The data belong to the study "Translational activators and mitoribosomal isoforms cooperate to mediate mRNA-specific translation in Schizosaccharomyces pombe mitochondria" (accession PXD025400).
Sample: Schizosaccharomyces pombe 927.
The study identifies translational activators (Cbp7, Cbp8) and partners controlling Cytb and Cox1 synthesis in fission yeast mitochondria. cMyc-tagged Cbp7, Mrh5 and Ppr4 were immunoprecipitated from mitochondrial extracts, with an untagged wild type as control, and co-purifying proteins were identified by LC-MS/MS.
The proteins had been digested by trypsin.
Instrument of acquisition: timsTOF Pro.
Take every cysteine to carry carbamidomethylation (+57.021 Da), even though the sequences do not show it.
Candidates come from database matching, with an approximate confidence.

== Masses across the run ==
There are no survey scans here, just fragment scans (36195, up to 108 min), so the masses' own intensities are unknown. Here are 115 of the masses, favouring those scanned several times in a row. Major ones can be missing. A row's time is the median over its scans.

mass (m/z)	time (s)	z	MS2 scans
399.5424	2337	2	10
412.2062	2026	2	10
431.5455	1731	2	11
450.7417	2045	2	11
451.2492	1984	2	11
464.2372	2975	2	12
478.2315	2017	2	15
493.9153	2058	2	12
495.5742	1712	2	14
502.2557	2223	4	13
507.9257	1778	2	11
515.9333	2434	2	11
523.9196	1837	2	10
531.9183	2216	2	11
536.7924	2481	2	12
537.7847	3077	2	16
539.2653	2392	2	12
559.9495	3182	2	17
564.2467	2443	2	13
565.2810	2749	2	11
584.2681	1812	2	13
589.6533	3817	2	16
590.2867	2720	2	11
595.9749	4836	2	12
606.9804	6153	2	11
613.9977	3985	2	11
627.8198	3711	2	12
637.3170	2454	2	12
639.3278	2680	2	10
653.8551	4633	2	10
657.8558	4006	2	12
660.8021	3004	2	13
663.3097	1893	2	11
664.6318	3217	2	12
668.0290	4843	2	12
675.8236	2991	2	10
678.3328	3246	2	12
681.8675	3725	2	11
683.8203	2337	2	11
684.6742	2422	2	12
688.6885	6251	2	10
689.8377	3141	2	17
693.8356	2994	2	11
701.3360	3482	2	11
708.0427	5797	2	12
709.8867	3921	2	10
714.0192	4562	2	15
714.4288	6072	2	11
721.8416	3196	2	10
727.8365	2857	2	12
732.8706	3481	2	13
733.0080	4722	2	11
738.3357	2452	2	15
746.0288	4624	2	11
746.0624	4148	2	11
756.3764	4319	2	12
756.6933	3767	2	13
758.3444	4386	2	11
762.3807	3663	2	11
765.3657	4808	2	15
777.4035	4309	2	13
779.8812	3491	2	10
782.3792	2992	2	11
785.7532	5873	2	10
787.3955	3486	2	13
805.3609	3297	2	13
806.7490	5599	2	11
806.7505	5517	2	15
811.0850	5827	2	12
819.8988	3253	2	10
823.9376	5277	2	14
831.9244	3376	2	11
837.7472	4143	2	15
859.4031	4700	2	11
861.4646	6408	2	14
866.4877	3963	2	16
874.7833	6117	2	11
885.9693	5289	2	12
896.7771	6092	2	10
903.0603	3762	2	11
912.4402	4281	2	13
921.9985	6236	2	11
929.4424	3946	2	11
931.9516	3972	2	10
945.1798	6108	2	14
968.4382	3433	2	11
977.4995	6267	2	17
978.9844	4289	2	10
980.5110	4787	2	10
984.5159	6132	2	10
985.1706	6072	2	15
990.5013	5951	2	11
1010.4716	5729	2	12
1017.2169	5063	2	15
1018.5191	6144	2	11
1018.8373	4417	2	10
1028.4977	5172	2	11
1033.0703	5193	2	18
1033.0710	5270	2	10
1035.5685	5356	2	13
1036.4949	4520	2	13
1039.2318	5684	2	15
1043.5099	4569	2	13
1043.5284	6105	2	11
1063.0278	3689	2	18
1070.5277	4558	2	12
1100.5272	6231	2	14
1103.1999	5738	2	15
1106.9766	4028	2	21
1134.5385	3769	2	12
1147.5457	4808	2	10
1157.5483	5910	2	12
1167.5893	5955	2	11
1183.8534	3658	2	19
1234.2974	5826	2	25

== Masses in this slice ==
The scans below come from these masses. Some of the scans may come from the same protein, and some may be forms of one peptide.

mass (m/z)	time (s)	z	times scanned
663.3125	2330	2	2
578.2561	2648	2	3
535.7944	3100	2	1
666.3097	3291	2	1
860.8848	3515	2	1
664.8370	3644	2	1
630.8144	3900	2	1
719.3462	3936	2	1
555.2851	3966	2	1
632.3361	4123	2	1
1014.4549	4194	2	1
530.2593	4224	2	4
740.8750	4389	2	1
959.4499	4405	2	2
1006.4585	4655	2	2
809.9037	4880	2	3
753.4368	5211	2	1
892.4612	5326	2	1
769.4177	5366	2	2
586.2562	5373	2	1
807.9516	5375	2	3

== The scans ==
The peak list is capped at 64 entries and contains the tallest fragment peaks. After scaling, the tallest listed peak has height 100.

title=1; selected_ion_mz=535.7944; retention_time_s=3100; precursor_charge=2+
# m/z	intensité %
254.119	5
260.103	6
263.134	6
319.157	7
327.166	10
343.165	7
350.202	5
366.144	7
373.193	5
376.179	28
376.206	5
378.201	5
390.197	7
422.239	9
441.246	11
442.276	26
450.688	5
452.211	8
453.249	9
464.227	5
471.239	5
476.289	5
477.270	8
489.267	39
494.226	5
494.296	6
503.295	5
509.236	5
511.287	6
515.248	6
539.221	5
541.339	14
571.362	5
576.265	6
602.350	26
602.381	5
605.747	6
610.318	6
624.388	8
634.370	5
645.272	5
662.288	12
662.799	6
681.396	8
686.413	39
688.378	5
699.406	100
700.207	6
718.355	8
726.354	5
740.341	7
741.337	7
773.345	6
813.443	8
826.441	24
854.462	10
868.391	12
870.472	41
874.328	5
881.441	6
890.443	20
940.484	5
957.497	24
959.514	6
Match: LSGNPILGDGK [99%]
Fragment annotation: 319.157 = y3, 376.179 = y4, 489.267 = y5, 602.350 = y6, 699.406 = y7, 350.202 = y7 2+, 813.443 = y8, 870.472 = y9, 957.497 = y10, 681.396 = y7-H2O, 940.484 = y10-NH3, 452.211 = b5-NH3

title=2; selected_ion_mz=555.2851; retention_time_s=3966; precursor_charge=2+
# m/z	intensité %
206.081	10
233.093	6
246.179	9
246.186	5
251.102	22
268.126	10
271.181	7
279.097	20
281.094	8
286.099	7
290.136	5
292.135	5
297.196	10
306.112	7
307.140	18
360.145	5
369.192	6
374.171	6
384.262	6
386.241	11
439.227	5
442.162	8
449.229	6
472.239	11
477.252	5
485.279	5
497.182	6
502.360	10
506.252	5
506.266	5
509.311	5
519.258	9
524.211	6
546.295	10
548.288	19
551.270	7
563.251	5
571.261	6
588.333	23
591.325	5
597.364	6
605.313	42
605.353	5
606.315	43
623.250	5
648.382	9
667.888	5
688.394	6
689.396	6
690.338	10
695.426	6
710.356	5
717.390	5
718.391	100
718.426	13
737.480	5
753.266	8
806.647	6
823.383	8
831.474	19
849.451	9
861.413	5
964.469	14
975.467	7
Match: DYILGAGLCK [99%]
Fragment annotation: 307.140 = y2, 477.252 = y4, 548.288 = y5, 605.313 = y6, 718.391 = y7, 831.474 = y8, 279.097 = b2, 690.338 = b7, 374.171 = b3-H2O, 251.102 = a2

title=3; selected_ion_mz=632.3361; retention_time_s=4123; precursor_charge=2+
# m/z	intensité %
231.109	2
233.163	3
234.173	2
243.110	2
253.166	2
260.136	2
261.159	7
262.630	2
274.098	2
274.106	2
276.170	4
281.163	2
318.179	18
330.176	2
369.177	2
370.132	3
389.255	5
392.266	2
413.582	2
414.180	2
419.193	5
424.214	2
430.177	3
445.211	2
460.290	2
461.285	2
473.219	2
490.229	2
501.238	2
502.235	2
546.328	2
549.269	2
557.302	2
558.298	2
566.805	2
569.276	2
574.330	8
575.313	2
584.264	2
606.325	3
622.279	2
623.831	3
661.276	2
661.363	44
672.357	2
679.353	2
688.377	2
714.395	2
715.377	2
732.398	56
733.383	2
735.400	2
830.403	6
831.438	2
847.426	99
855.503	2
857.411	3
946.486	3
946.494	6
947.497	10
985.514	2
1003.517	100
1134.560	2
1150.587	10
Match: IFGVDASNLATR [99%]
Fragment annotation: 276.170 = y2, 460.290 = y4, 574.330 = y5, 661.363 = y6, 732.398 = y7, 847.426 = y8, 424.214 = y8 2+, 946.494 = y9, 1003.517 = y10, 1150.587 = y11, 261.159 = b2, 318.179 = b3, 330.176 = y3-NH3, 557.302 = y5-NH3, 714.395 = y7-H2O, 715.377 = y7-NH3, 830.403 = y8-NH3, 985.514 = y10-H2O, 233.163 = a2, 623.831 = precursor-NH3 2+, 419.193 = int FGVD

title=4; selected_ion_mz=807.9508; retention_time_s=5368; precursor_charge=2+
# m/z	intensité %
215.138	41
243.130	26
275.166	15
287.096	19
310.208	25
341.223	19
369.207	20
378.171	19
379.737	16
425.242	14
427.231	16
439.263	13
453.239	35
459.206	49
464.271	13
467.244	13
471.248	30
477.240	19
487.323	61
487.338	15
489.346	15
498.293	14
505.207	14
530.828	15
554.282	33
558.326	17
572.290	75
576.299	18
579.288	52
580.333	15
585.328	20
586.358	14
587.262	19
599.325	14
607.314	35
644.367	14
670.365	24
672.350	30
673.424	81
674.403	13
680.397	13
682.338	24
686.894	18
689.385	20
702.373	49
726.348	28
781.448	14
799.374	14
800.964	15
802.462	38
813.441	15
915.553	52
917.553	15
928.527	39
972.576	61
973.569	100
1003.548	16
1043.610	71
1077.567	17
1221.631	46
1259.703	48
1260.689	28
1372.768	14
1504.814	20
Match: ELLDTAGLESVLVQK [99%]
Fragment annotation: 487.323 = y4, 673.424 = y6, 802.462 = y7, 915.553 = y8, 972.576 = y9, 1043.610 = y10, 1259.703 = y12, 1372.768 = y13, 686.894 = y13 2+, 243.130 = b2, 471.248 = b4, 572.290 = b5, 813.441 = b8, 453.239 = b4-H2O, 554.282 = b5-H2O, 682.338 = b7-H2O, 215.138 = a2

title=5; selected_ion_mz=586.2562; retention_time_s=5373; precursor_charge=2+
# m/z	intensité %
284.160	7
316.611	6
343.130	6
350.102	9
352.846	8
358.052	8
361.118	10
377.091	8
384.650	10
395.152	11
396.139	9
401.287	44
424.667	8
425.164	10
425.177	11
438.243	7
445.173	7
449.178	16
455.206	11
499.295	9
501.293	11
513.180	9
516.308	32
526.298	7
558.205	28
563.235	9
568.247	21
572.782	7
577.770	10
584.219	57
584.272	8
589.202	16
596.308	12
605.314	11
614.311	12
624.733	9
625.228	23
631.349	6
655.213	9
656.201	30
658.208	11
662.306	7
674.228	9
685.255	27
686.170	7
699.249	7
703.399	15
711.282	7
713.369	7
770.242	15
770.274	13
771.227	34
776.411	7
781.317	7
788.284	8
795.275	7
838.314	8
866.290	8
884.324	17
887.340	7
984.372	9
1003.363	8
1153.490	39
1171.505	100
Match: YGEM[Oxidation]SDNALR [60%] / none of these [40%]
Fragment annotation: 884.324 = b8, 795.275 = b7-H2O, 866.290 = b8-H2O, 1171.505 = precursor

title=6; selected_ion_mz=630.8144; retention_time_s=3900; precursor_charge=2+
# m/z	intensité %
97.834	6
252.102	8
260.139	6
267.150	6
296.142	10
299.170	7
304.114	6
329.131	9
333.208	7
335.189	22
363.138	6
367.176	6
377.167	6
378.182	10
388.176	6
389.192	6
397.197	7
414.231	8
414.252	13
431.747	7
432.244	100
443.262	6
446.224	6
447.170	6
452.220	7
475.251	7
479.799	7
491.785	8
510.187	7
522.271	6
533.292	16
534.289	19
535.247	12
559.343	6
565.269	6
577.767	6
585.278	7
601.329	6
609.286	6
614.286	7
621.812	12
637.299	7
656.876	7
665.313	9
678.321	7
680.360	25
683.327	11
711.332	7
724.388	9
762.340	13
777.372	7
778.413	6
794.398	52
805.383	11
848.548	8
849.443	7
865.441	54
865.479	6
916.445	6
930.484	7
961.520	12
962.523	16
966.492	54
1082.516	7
Match: FFTANFTPTSK [99%]
Fragment annotation: 335.189 = y3, 432.244 = y4, 533.292 = y5, 267.150 = y5 2+, 680.360 = y6, 794.398 = y7, 865.441 = y8, 966.492 = y9, 414.231 = y4-H2O, 777.372 = y7-NH3, 389.192 = y7-NH3 2+, 378.182 = b3-H2O, 621.812 = precursor-H2O 2+

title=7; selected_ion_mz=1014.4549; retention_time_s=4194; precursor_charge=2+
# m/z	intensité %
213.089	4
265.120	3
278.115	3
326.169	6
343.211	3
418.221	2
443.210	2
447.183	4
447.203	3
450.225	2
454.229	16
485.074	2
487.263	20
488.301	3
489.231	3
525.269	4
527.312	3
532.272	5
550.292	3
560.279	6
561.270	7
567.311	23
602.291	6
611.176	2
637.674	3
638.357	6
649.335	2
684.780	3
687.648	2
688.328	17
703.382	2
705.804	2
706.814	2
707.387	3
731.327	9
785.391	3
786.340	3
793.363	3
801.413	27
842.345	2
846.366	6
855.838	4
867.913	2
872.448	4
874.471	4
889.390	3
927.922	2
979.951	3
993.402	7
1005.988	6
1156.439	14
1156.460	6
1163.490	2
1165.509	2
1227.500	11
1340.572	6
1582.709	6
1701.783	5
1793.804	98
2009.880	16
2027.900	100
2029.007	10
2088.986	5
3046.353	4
Match: AYPDLQIAYM[Oxidation]DEDPQSR [99%]
Fragment annotation: 487.263 = y4, 602.291 = y5, 731.327 = y6, 846.366 = y7, 993.402 = y8, 1156.460 = y9, 1227.500 = y10, 1340.572 = y11, 1793.804 = y15, 447.183 = b4, 560.279 = b5, 688.328 = b6, 801.413 = b7, 872.448 = b8, 1163.490 = y10-CH4SO, 1165.509 = b10-NH3, 2027.900 = precursor, 213.089 = int PD, 326.169 = int PDL, 454.229 = int PDLQ, 489.231 = int YPDL, 567.311 = int PDLQI

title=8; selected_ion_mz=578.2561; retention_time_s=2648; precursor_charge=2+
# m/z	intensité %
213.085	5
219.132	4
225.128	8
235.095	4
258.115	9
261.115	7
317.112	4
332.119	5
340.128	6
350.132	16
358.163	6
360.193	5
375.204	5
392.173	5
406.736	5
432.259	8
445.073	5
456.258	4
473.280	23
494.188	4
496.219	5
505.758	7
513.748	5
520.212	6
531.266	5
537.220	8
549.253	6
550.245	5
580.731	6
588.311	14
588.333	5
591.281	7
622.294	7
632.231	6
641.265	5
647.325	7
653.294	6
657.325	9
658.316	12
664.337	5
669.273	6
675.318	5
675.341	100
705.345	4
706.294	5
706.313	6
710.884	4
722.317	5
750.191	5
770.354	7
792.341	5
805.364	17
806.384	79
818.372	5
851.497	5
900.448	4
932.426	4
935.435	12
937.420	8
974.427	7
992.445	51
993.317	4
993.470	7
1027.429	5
Match: YGEMSDNALR [99%]
Fragment annotation: 473.280 = y4, 588.311 = y5, 675.341 = y6, 806.384 = y7, 935.435 = y8, 992.445 = y9, 350.132 = b3, 456.258 = y4-NH3, 657.325 = y6-H2O, 658.316 = y6-NH3, 974.427 = y9-H2O, 332.119 = b3-H2O, 317.112 = int SDN

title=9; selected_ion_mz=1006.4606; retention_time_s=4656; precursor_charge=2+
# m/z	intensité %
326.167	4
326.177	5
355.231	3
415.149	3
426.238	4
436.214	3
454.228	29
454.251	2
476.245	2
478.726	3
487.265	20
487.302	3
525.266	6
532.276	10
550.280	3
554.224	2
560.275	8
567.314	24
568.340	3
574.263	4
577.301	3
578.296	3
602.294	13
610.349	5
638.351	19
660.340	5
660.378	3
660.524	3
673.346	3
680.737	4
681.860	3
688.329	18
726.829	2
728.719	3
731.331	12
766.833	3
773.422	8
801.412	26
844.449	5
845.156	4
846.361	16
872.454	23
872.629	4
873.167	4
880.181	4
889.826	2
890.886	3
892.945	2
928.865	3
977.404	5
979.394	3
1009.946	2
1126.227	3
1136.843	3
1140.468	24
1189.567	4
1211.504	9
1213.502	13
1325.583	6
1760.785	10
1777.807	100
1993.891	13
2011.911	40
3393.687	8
Compared with scan 7, this peptide measures about 15.99 Da lighter. Shared peaks include that scan's b5, b6, b7, b8, y4, y5, y6 and y7. Moved by the same mass: scan 7's y8 to 977.404, y9 to 1140.468, y10 to 1211.504, y15 to 1777.807.
Match: AYPDLQIAYMDEDPQSR [99%]
Fragment annotation: 487.265 = y4, 602.294 = y5, 731.331 = y6, 846.361 = y7, 977.404 = y8, 1140.468 = y9, 1211.504 = y10, 726.829 = y12 2+, 1777.807 = y15, 560.275 = b5, 688.329 = b6, 801.412 = b7, 872.454 = b8, 1760.785 = y15-NH3, 532.276 = a5, 660.340 = a6, 773.422 = a7, 2011.911 = precursor, 454.228 = int PDLQ, 567.314 = int PDLQI, 638.351 = int PDLQIA

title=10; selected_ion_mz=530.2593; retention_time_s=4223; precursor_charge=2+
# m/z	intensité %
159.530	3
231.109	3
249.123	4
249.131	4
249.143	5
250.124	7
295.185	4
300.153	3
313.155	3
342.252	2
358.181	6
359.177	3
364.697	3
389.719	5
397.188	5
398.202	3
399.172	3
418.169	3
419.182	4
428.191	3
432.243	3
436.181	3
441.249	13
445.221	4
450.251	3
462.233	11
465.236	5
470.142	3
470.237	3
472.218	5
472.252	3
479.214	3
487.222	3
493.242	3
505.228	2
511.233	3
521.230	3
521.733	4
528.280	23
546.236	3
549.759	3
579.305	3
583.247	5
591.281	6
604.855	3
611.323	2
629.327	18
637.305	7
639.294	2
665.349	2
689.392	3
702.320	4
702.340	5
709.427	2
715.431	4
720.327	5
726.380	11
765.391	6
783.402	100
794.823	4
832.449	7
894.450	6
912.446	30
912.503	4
Match: FEGPTSFFK [99%]
Fragment annotation: 441.249 = y3, 528.280 = y4, 629.327 = y5, 726.380 = y6, 783.402 = y7, 912.446 = y8, 611.323 = y5-H2O, 765.391 = y7-H2O, 249.123 = a2

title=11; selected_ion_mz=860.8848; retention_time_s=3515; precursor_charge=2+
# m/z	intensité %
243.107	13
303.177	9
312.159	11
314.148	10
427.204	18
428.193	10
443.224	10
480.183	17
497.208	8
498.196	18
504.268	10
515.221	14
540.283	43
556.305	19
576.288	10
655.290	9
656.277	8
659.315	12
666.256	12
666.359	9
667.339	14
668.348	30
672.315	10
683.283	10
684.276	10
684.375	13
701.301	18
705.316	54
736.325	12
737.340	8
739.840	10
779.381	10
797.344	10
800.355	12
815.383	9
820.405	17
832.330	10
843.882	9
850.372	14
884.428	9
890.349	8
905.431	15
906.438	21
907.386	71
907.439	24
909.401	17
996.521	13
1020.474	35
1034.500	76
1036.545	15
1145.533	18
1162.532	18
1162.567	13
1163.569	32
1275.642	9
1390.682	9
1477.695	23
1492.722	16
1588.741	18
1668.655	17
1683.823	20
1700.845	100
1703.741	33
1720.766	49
Match: NQANSWIGNCQLCR [99%]
Fragment annotation: 576.288 = y4, 736.325 = y5, 850.372 = y6, 907.386 = y7, 1020.474 = y8, 739.840 = y12 2+, 243.107 = b2, 314.148 = b3, 428.193 = b4, 515.221 = b5, 701.301 = b6, 890.349 = y7-NH3, 1588.741 = y13-H2O, 497.208 = b5-H2O, 498.196 = b5-NH3, 683.283 = b6-H2O, 684.276 = b6-NH3, 797.344 = b7-NH3, 1720.766 = precursor

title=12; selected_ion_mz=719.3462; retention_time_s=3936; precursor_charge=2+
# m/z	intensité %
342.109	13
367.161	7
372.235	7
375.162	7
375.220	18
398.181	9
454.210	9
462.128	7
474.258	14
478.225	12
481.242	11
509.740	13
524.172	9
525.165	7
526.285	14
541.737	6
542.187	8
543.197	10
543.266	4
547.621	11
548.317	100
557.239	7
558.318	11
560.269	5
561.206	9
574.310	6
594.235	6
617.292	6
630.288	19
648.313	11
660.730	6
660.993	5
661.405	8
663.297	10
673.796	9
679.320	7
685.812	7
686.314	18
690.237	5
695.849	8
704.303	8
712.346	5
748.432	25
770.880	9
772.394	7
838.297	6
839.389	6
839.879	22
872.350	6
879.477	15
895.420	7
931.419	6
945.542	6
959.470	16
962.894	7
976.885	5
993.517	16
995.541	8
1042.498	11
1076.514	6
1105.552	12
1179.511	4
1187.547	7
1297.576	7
Match: SDNQNMSIPYIR [90%]
Fragment annotation: 548.317 = y4, 661.405 = y5, 748.432 = y6, 879.477 = y7, 993.517 = y8, 542.187 = b5-NH3, 872.350 = b8-H2O

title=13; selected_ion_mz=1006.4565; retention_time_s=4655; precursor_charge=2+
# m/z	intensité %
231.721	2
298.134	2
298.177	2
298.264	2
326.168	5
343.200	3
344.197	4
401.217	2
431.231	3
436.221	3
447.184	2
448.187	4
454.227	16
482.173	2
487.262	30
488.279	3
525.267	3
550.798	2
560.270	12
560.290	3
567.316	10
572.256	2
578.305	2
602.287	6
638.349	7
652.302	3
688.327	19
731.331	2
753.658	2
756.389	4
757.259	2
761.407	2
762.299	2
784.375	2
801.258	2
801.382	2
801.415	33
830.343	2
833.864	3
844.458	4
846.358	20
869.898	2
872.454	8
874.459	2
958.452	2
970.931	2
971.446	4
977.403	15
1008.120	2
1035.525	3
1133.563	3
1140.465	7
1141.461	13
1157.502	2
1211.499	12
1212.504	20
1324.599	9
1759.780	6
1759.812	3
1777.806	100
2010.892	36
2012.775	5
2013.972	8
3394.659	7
Same precursor as scan 9 and at about the same time. Recurring here: scan 9's y4, y5, y6, y7, y8, y9, y10 and y15.
Match: AYPDLQIAYMDEDPQSR [99%]
Fragment annotation: 487.262 = y4, 602.287 = y5, 731.331 = y6, 846.358 = y7, 977.403 = y8, 1140.465 = y9, 1211.499 = y10, 1324.599 = y11, 1777.806 = y15, 970.931 = y16 2+, 447.184 = b4, 560.270 = b5, 688.327 = b6, 801.415 = b7, 872.454 = b8, 1035.525 = b9, 1759.780 = y15-H2O, 784.375 = b7-NH3, 844.458 = a8, 454.227 = int PDLQ, 567.316 = int PDLQI, 638.349 = int PDLQIA

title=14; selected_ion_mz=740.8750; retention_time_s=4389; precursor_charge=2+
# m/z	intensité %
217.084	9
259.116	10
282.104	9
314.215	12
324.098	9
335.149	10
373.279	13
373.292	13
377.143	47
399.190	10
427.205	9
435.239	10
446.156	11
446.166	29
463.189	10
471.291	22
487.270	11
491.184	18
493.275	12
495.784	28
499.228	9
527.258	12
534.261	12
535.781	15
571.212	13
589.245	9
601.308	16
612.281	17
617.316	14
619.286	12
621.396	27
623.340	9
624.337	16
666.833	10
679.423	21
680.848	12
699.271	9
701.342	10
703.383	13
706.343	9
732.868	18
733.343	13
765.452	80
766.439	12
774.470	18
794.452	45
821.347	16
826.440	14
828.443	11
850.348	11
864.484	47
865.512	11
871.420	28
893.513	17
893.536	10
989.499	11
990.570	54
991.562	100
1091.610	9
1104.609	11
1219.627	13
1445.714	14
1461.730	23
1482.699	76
Match: NFDNPQSGFTILK [99%]
Fragment annotation: 373.279 = y3, 621.396 = y5, 765.452 = y7, 893.513 = y8, 990.570 = y9, 495.784 = y9 2+, 1104.609 = y10, 1219.627 = y11, 377.143 = b3, 491.184 = b4, 487.270 = y9-NH3 2+, 601.308 = y11-H2O 2+, 571.212 = b5-NH3, 699.271 = b6-NH3

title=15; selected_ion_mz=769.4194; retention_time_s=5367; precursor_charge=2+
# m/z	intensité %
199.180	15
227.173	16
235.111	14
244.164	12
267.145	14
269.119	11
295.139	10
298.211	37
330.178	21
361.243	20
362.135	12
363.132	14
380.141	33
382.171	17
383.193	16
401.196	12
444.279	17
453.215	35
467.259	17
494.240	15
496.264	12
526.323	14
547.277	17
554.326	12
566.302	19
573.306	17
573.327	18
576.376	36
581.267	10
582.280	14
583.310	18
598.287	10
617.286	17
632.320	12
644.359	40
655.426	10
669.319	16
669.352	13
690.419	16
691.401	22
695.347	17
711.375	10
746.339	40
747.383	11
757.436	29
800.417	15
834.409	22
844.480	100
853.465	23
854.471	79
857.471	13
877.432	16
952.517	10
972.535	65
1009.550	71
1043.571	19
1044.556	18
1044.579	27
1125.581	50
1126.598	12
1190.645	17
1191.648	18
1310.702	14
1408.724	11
Match: ISFFAQSLAESIPK [99%]
Fragment annotation: 244.164 = y2, 444.279 = y4, 573.327 = y5, 644.359 = y6, 757.436 = y7, 844.480 = y8, 972.535 = y9, 1043.571 = y10, 1190.645 = y11, 669.352 = y12 2+, 566.302 = b5, 330.178 = b3-H2O, 877.432 = b8-NH3, 453.215 = int SFFA, 494.240 = int FFAQ, 1191.648 = y11 M+1
Probably co-isolated: IIALDGVYDTIITK (2+, m/z 767.94): 227.173 = b2, 298.211 = b3, 361.243 = y3, 526.323 = b5, 853.465 = y7, 1009.550 = y9

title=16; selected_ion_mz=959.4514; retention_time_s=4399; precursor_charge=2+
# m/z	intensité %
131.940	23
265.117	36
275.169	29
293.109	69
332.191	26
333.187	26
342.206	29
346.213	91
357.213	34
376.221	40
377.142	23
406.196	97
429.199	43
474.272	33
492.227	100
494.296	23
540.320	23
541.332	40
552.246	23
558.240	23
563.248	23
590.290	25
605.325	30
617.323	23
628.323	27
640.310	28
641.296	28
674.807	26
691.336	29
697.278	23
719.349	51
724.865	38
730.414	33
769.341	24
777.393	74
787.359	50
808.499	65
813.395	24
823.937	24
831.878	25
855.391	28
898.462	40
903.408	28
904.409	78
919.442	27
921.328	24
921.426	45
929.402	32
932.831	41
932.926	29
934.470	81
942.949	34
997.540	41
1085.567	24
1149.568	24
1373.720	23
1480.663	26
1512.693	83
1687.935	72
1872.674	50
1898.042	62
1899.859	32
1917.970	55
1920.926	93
Match: EYIFSENTGM[Oxidation]LGDVAAGK [99%]
Fragment annotation: 275.169 = y3, 346.213 = y4, 617.323 = y7, 730.414 = y8, 934.470 = y10, 1149.568 = y12, 1512.693 = y15, 813.395 = y16 2+, 293.109 = b2, 406.196 = b3, 640.310 = b5, 769.341 = b6, 674.807 = y14-NH3 2+, 265.117 = a2

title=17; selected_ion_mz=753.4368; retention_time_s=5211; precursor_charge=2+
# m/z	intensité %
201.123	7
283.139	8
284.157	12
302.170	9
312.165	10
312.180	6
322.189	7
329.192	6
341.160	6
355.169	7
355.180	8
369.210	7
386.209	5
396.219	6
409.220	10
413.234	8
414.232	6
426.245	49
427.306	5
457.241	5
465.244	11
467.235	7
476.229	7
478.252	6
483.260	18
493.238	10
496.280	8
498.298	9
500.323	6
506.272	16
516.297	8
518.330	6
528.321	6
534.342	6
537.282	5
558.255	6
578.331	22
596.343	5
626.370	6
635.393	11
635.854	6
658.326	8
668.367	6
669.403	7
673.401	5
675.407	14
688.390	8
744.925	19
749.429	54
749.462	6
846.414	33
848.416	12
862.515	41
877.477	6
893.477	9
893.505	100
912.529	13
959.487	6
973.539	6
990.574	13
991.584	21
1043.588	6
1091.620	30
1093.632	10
Match: ITSLTQLNTVIFR [99%]
Fragment annotation: 322.189 = y2, 534.342 = y4, 635.393 = y5, 749.429 = y6, 862.515 = y7, 990.574 = y8, 1091.620 = y9, 302.170 = b3, 516.297 = b5, 973.539 = y8-NH3, 688.390 = y12-NH3 2+, 284.157 = b3-H2O, 498.298 = b5-H2O, 744.925 = precursor-NH3 2+, 457.241 = int TQLN
Probably co-isolated: QATISLPWAIPPGR (2+, m/z 753.92): 329.192 = y3, 414.232 = b4, 426.245 = y4, 893.505 = y8

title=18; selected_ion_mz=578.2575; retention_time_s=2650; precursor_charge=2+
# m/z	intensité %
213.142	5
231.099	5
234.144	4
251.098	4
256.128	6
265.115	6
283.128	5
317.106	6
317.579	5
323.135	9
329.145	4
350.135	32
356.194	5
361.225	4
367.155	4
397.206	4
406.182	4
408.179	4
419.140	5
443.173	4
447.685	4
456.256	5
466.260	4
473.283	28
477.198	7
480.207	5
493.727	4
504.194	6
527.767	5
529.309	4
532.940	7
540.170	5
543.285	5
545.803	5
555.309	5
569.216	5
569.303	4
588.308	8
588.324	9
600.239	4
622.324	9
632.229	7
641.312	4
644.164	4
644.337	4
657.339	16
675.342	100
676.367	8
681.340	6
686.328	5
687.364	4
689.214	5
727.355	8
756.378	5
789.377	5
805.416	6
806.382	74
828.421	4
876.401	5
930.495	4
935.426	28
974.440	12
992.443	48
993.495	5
The same precursor as scan 8 and at about the same time. Shared peaks include scan 8's b3, y4, y5, y6, y7, y8 and y9.
Match: YGEMSDNALR [99%]
Fragment annotation: 473.283 = y4, 588.308 = y5, 675.342 = y6, 806.382 = y7, 935.426 = y8, 992.443 = y9, 350.135 = b3, 456.256 = y4-NH3, 974.440 = y9-H2O

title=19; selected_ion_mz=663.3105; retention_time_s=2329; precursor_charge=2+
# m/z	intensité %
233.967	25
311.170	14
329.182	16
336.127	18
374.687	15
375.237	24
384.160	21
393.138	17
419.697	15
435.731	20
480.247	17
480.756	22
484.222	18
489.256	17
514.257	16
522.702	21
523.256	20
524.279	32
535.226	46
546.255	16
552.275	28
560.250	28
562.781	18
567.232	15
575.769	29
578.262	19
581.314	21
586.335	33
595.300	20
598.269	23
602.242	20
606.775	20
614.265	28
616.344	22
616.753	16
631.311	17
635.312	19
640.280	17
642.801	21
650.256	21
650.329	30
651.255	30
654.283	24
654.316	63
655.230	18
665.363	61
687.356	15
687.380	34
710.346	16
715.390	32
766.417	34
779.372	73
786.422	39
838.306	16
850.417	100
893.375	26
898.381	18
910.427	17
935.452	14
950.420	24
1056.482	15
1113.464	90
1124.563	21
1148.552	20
Match: IGTGM[Oxidation]AEQM[Oxidation]LSR [99%]
Fragment annotation: 375.237 = y3, 650.329 = y5, 779.372 = y6, 850.417 = y7, 578.262 = y10 2+, 606.775 = y11 2+, 329.182 = b4, 586.335 = y5-CH4SO, 311.170 = b4-H2O, 631.311 = precursor-CH4SO 2+, 654.316 = precursor-H2O 2+

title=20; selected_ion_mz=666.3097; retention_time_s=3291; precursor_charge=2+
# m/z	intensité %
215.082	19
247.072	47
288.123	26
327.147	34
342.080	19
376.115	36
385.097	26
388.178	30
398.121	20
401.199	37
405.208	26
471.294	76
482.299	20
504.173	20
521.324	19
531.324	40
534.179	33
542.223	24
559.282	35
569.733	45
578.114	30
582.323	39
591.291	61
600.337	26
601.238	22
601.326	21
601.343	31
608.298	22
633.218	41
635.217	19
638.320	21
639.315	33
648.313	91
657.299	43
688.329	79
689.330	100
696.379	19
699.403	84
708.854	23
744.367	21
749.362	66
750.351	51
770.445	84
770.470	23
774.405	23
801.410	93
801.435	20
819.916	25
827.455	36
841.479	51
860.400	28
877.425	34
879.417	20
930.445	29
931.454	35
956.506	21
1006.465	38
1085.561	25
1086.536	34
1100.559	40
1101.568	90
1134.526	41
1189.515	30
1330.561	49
Match: DMEDAAVEPINK [99%]
Fragment annotation: 471.294 = y4, 600.337 = y5, 699.403 = y6, 770.445 = y7, 841.479 = y8, 956.506 = y9, 1085.561 = y10, 247.072 = b2, 376.115 = b3, 633.218 = b6, 582.323 = y5-H2O, 657.299 = precursor-H2O 2+
Probably co-isolated: TEGLELETGEPR (2+, m/z 665.83): 559.282 = y5, 688.329 = y6, 801.410 = y7, 930.445 = b9, 1100.559 = y10

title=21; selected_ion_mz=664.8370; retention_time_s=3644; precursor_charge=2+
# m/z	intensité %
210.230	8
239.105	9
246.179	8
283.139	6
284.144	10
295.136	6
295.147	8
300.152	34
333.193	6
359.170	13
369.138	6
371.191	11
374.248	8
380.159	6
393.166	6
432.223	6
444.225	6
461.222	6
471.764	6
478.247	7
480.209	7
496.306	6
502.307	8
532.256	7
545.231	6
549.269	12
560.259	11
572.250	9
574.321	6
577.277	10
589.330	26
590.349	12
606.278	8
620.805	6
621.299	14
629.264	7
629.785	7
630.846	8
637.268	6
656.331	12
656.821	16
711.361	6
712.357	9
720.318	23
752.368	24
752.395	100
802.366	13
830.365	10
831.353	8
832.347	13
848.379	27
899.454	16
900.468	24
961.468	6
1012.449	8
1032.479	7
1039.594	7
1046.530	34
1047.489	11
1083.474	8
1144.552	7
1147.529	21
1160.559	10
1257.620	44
Match: APNFFYSQQVK [99%]
Fragment annotation: 246.179 = y2, 502.307 = y4, 589.330 = y5, 752.395 = y6, 899.454 = y7, 1046.530 = y8, 1160.559 = y9, 1257.620 = y10, 283.139 = b3, 577.277 = b5, 1083.474 = b9, 620.805 = y10-NH3 2+, 560.259 = b5-NH3, 656.331 = precursor-NH3 2+, 359.170 = int PNF, 572.250 = int NFFY

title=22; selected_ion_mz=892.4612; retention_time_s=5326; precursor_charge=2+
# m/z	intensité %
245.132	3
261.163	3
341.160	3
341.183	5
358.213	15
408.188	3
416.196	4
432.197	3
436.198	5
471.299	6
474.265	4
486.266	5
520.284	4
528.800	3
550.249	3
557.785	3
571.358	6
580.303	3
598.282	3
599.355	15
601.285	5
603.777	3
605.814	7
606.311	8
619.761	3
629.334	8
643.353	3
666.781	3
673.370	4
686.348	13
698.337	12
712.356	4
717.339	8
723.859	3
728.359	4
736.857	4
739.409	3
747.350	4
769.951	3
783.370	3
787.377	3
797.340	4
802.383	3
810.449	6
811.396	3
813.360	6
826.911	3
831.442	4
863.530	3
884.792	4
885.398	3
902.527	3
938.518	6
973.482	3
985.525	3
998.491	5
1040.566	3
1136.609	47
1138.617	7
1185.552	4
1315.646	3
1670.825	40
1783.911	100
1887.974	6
Match: IPFIQSTLADYVSSDK [99%]
Fragment annotation: 436.198 = y4, 698.337 = y6, 813.360 = y7, 1185.552 = y11, 787.377 = y14 2+, 1670.825 = y15, 358.213 = b3, 471.299 = b4, 599.355 = b5, 826.911 = y15-H2O 2+, 571.358 = a5, 1783.911 = precursor

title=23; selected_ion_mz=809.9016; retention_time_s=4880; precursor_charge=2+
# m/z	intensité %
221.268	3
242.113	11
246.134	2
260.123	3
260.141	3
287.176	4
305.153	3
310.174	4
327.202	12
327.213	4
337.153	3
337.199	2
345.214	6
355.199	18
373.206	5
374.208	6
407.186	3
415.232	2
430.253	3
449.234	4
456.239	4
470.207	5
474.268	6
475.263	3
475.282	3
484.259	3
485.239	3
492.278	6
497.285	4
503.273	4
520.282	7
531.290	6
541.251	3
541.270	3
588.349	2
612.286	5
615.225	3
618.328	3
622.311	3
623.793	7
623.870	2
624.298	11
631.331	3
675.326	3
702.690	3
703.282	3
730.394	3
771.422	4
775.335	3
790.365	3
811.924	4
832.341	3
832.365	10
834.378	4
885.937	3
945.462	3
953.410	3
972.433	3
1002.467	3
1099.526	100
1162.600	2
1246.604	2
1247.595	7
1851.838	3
Match: ATSLFPGLGYAACYK [99%]
Fragment annotation: 310.174 = y2, 470.207 = y3, 541.251 = y4, 612.286 = y5, 775.335 = y6, 832.365 = y7, 945.462 = y8, 1002.467 = y9, 1099.526 = y10, 1246.604 = y11, 623.793 = y11 2+, 260.123 = b3, 373.206 = b4, 520.282 = b5, 242.113 = b3-H2O, 355.199 = b4-H2O, 345.214 = a4, 415.232 = int LFPG

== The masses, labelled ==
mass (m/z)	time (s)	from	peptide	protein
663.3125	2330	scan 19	IGTGM[Oxidation]AEQM[Oxidation]LSR	bgs1
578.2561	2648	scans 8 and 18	YGEMSDNALR	SPAC1F5.06
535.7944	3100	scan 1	LSGNPILGDGK	bgs1 (or a close relative)
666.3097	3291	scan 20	DMEDAAVEPINK	SPAC1F5.06
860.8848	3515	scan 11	NQANSWIGNCQLCR	bgs1
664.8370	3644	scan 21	APNFFYSQQVK	bgs1
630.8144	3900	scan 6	FFTANFTPTSK	bgs1
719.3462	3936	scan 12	SDNQNMSIPYIR	bgs1
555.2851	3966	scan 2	DYILGAGLCK	bgs1
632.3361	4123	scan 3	IFGVDASNLATR	SPAC1F5.06
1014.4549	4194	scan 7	AYPDLQIAYM[Oxidation]DEDPQSR	bgs1
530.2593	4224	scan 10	FEGPTSFFK	SPCC1682.09c
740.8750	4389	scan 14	NFDNPQSGFTILK	SPCC1682.09c
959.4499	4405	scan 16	EYIFSENTGM[Oxidation]LGDVAAGK	bgs1
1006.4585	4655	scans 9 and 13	AYPDLQIAYMDEDPQSR	bgs1
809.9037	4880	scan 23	ATSLFPGLGYAACYK	SPCC1682.09c
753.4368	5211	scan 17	ITSLTQLNTVIFR	SPCC1682.09c
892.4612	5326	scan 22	IPFIQSTLADYVSSDK	SPAC1F5.06
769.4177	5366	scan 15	ISFFAQSLAESIPK	bgs1
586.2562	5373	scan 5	YGEM[Oxidation]SDNALR (uncertain)	SPAC1F5.06, if the peptide is right
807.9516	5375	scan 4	ELLDTAGLESVLVQK	SPAC1F5.06

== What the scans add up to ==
- Scans 1, 2, 6, 7, 9, 11, 12, 13, 15, 16, 19 and 21: 10 peptides of 1,3-beta-glucan synthase component bgs1 (bgs1, Q10287). These scans cover residues 489-499, 545-554, 676-686, 703-716, 905-921, 953-975, 1033-1050, 1140-1151 and 1395-1408 of its 1729 residues. 1 of the peptides could also come from a close relative.
- Scans 3, 4, 8, 18, 20 and 22: 5 peptides of Heat shock protein 70 homolog lhs1 (SPAC1F5.06, Q10061). These scans cover residues 69-80, 91-105, 342-353, 377-392 and 567-576 of its 848 residues. Scan 5 may belong here too.
- Scans 10, 14, 17 and 23: 4 peptides of Uncharacterized mitochondrial carrier C1682.09c (SPCC1682.09c, O74439). These scans cover residues 47-59, 70-84, 243-255 and 260-268 of its 300 residues.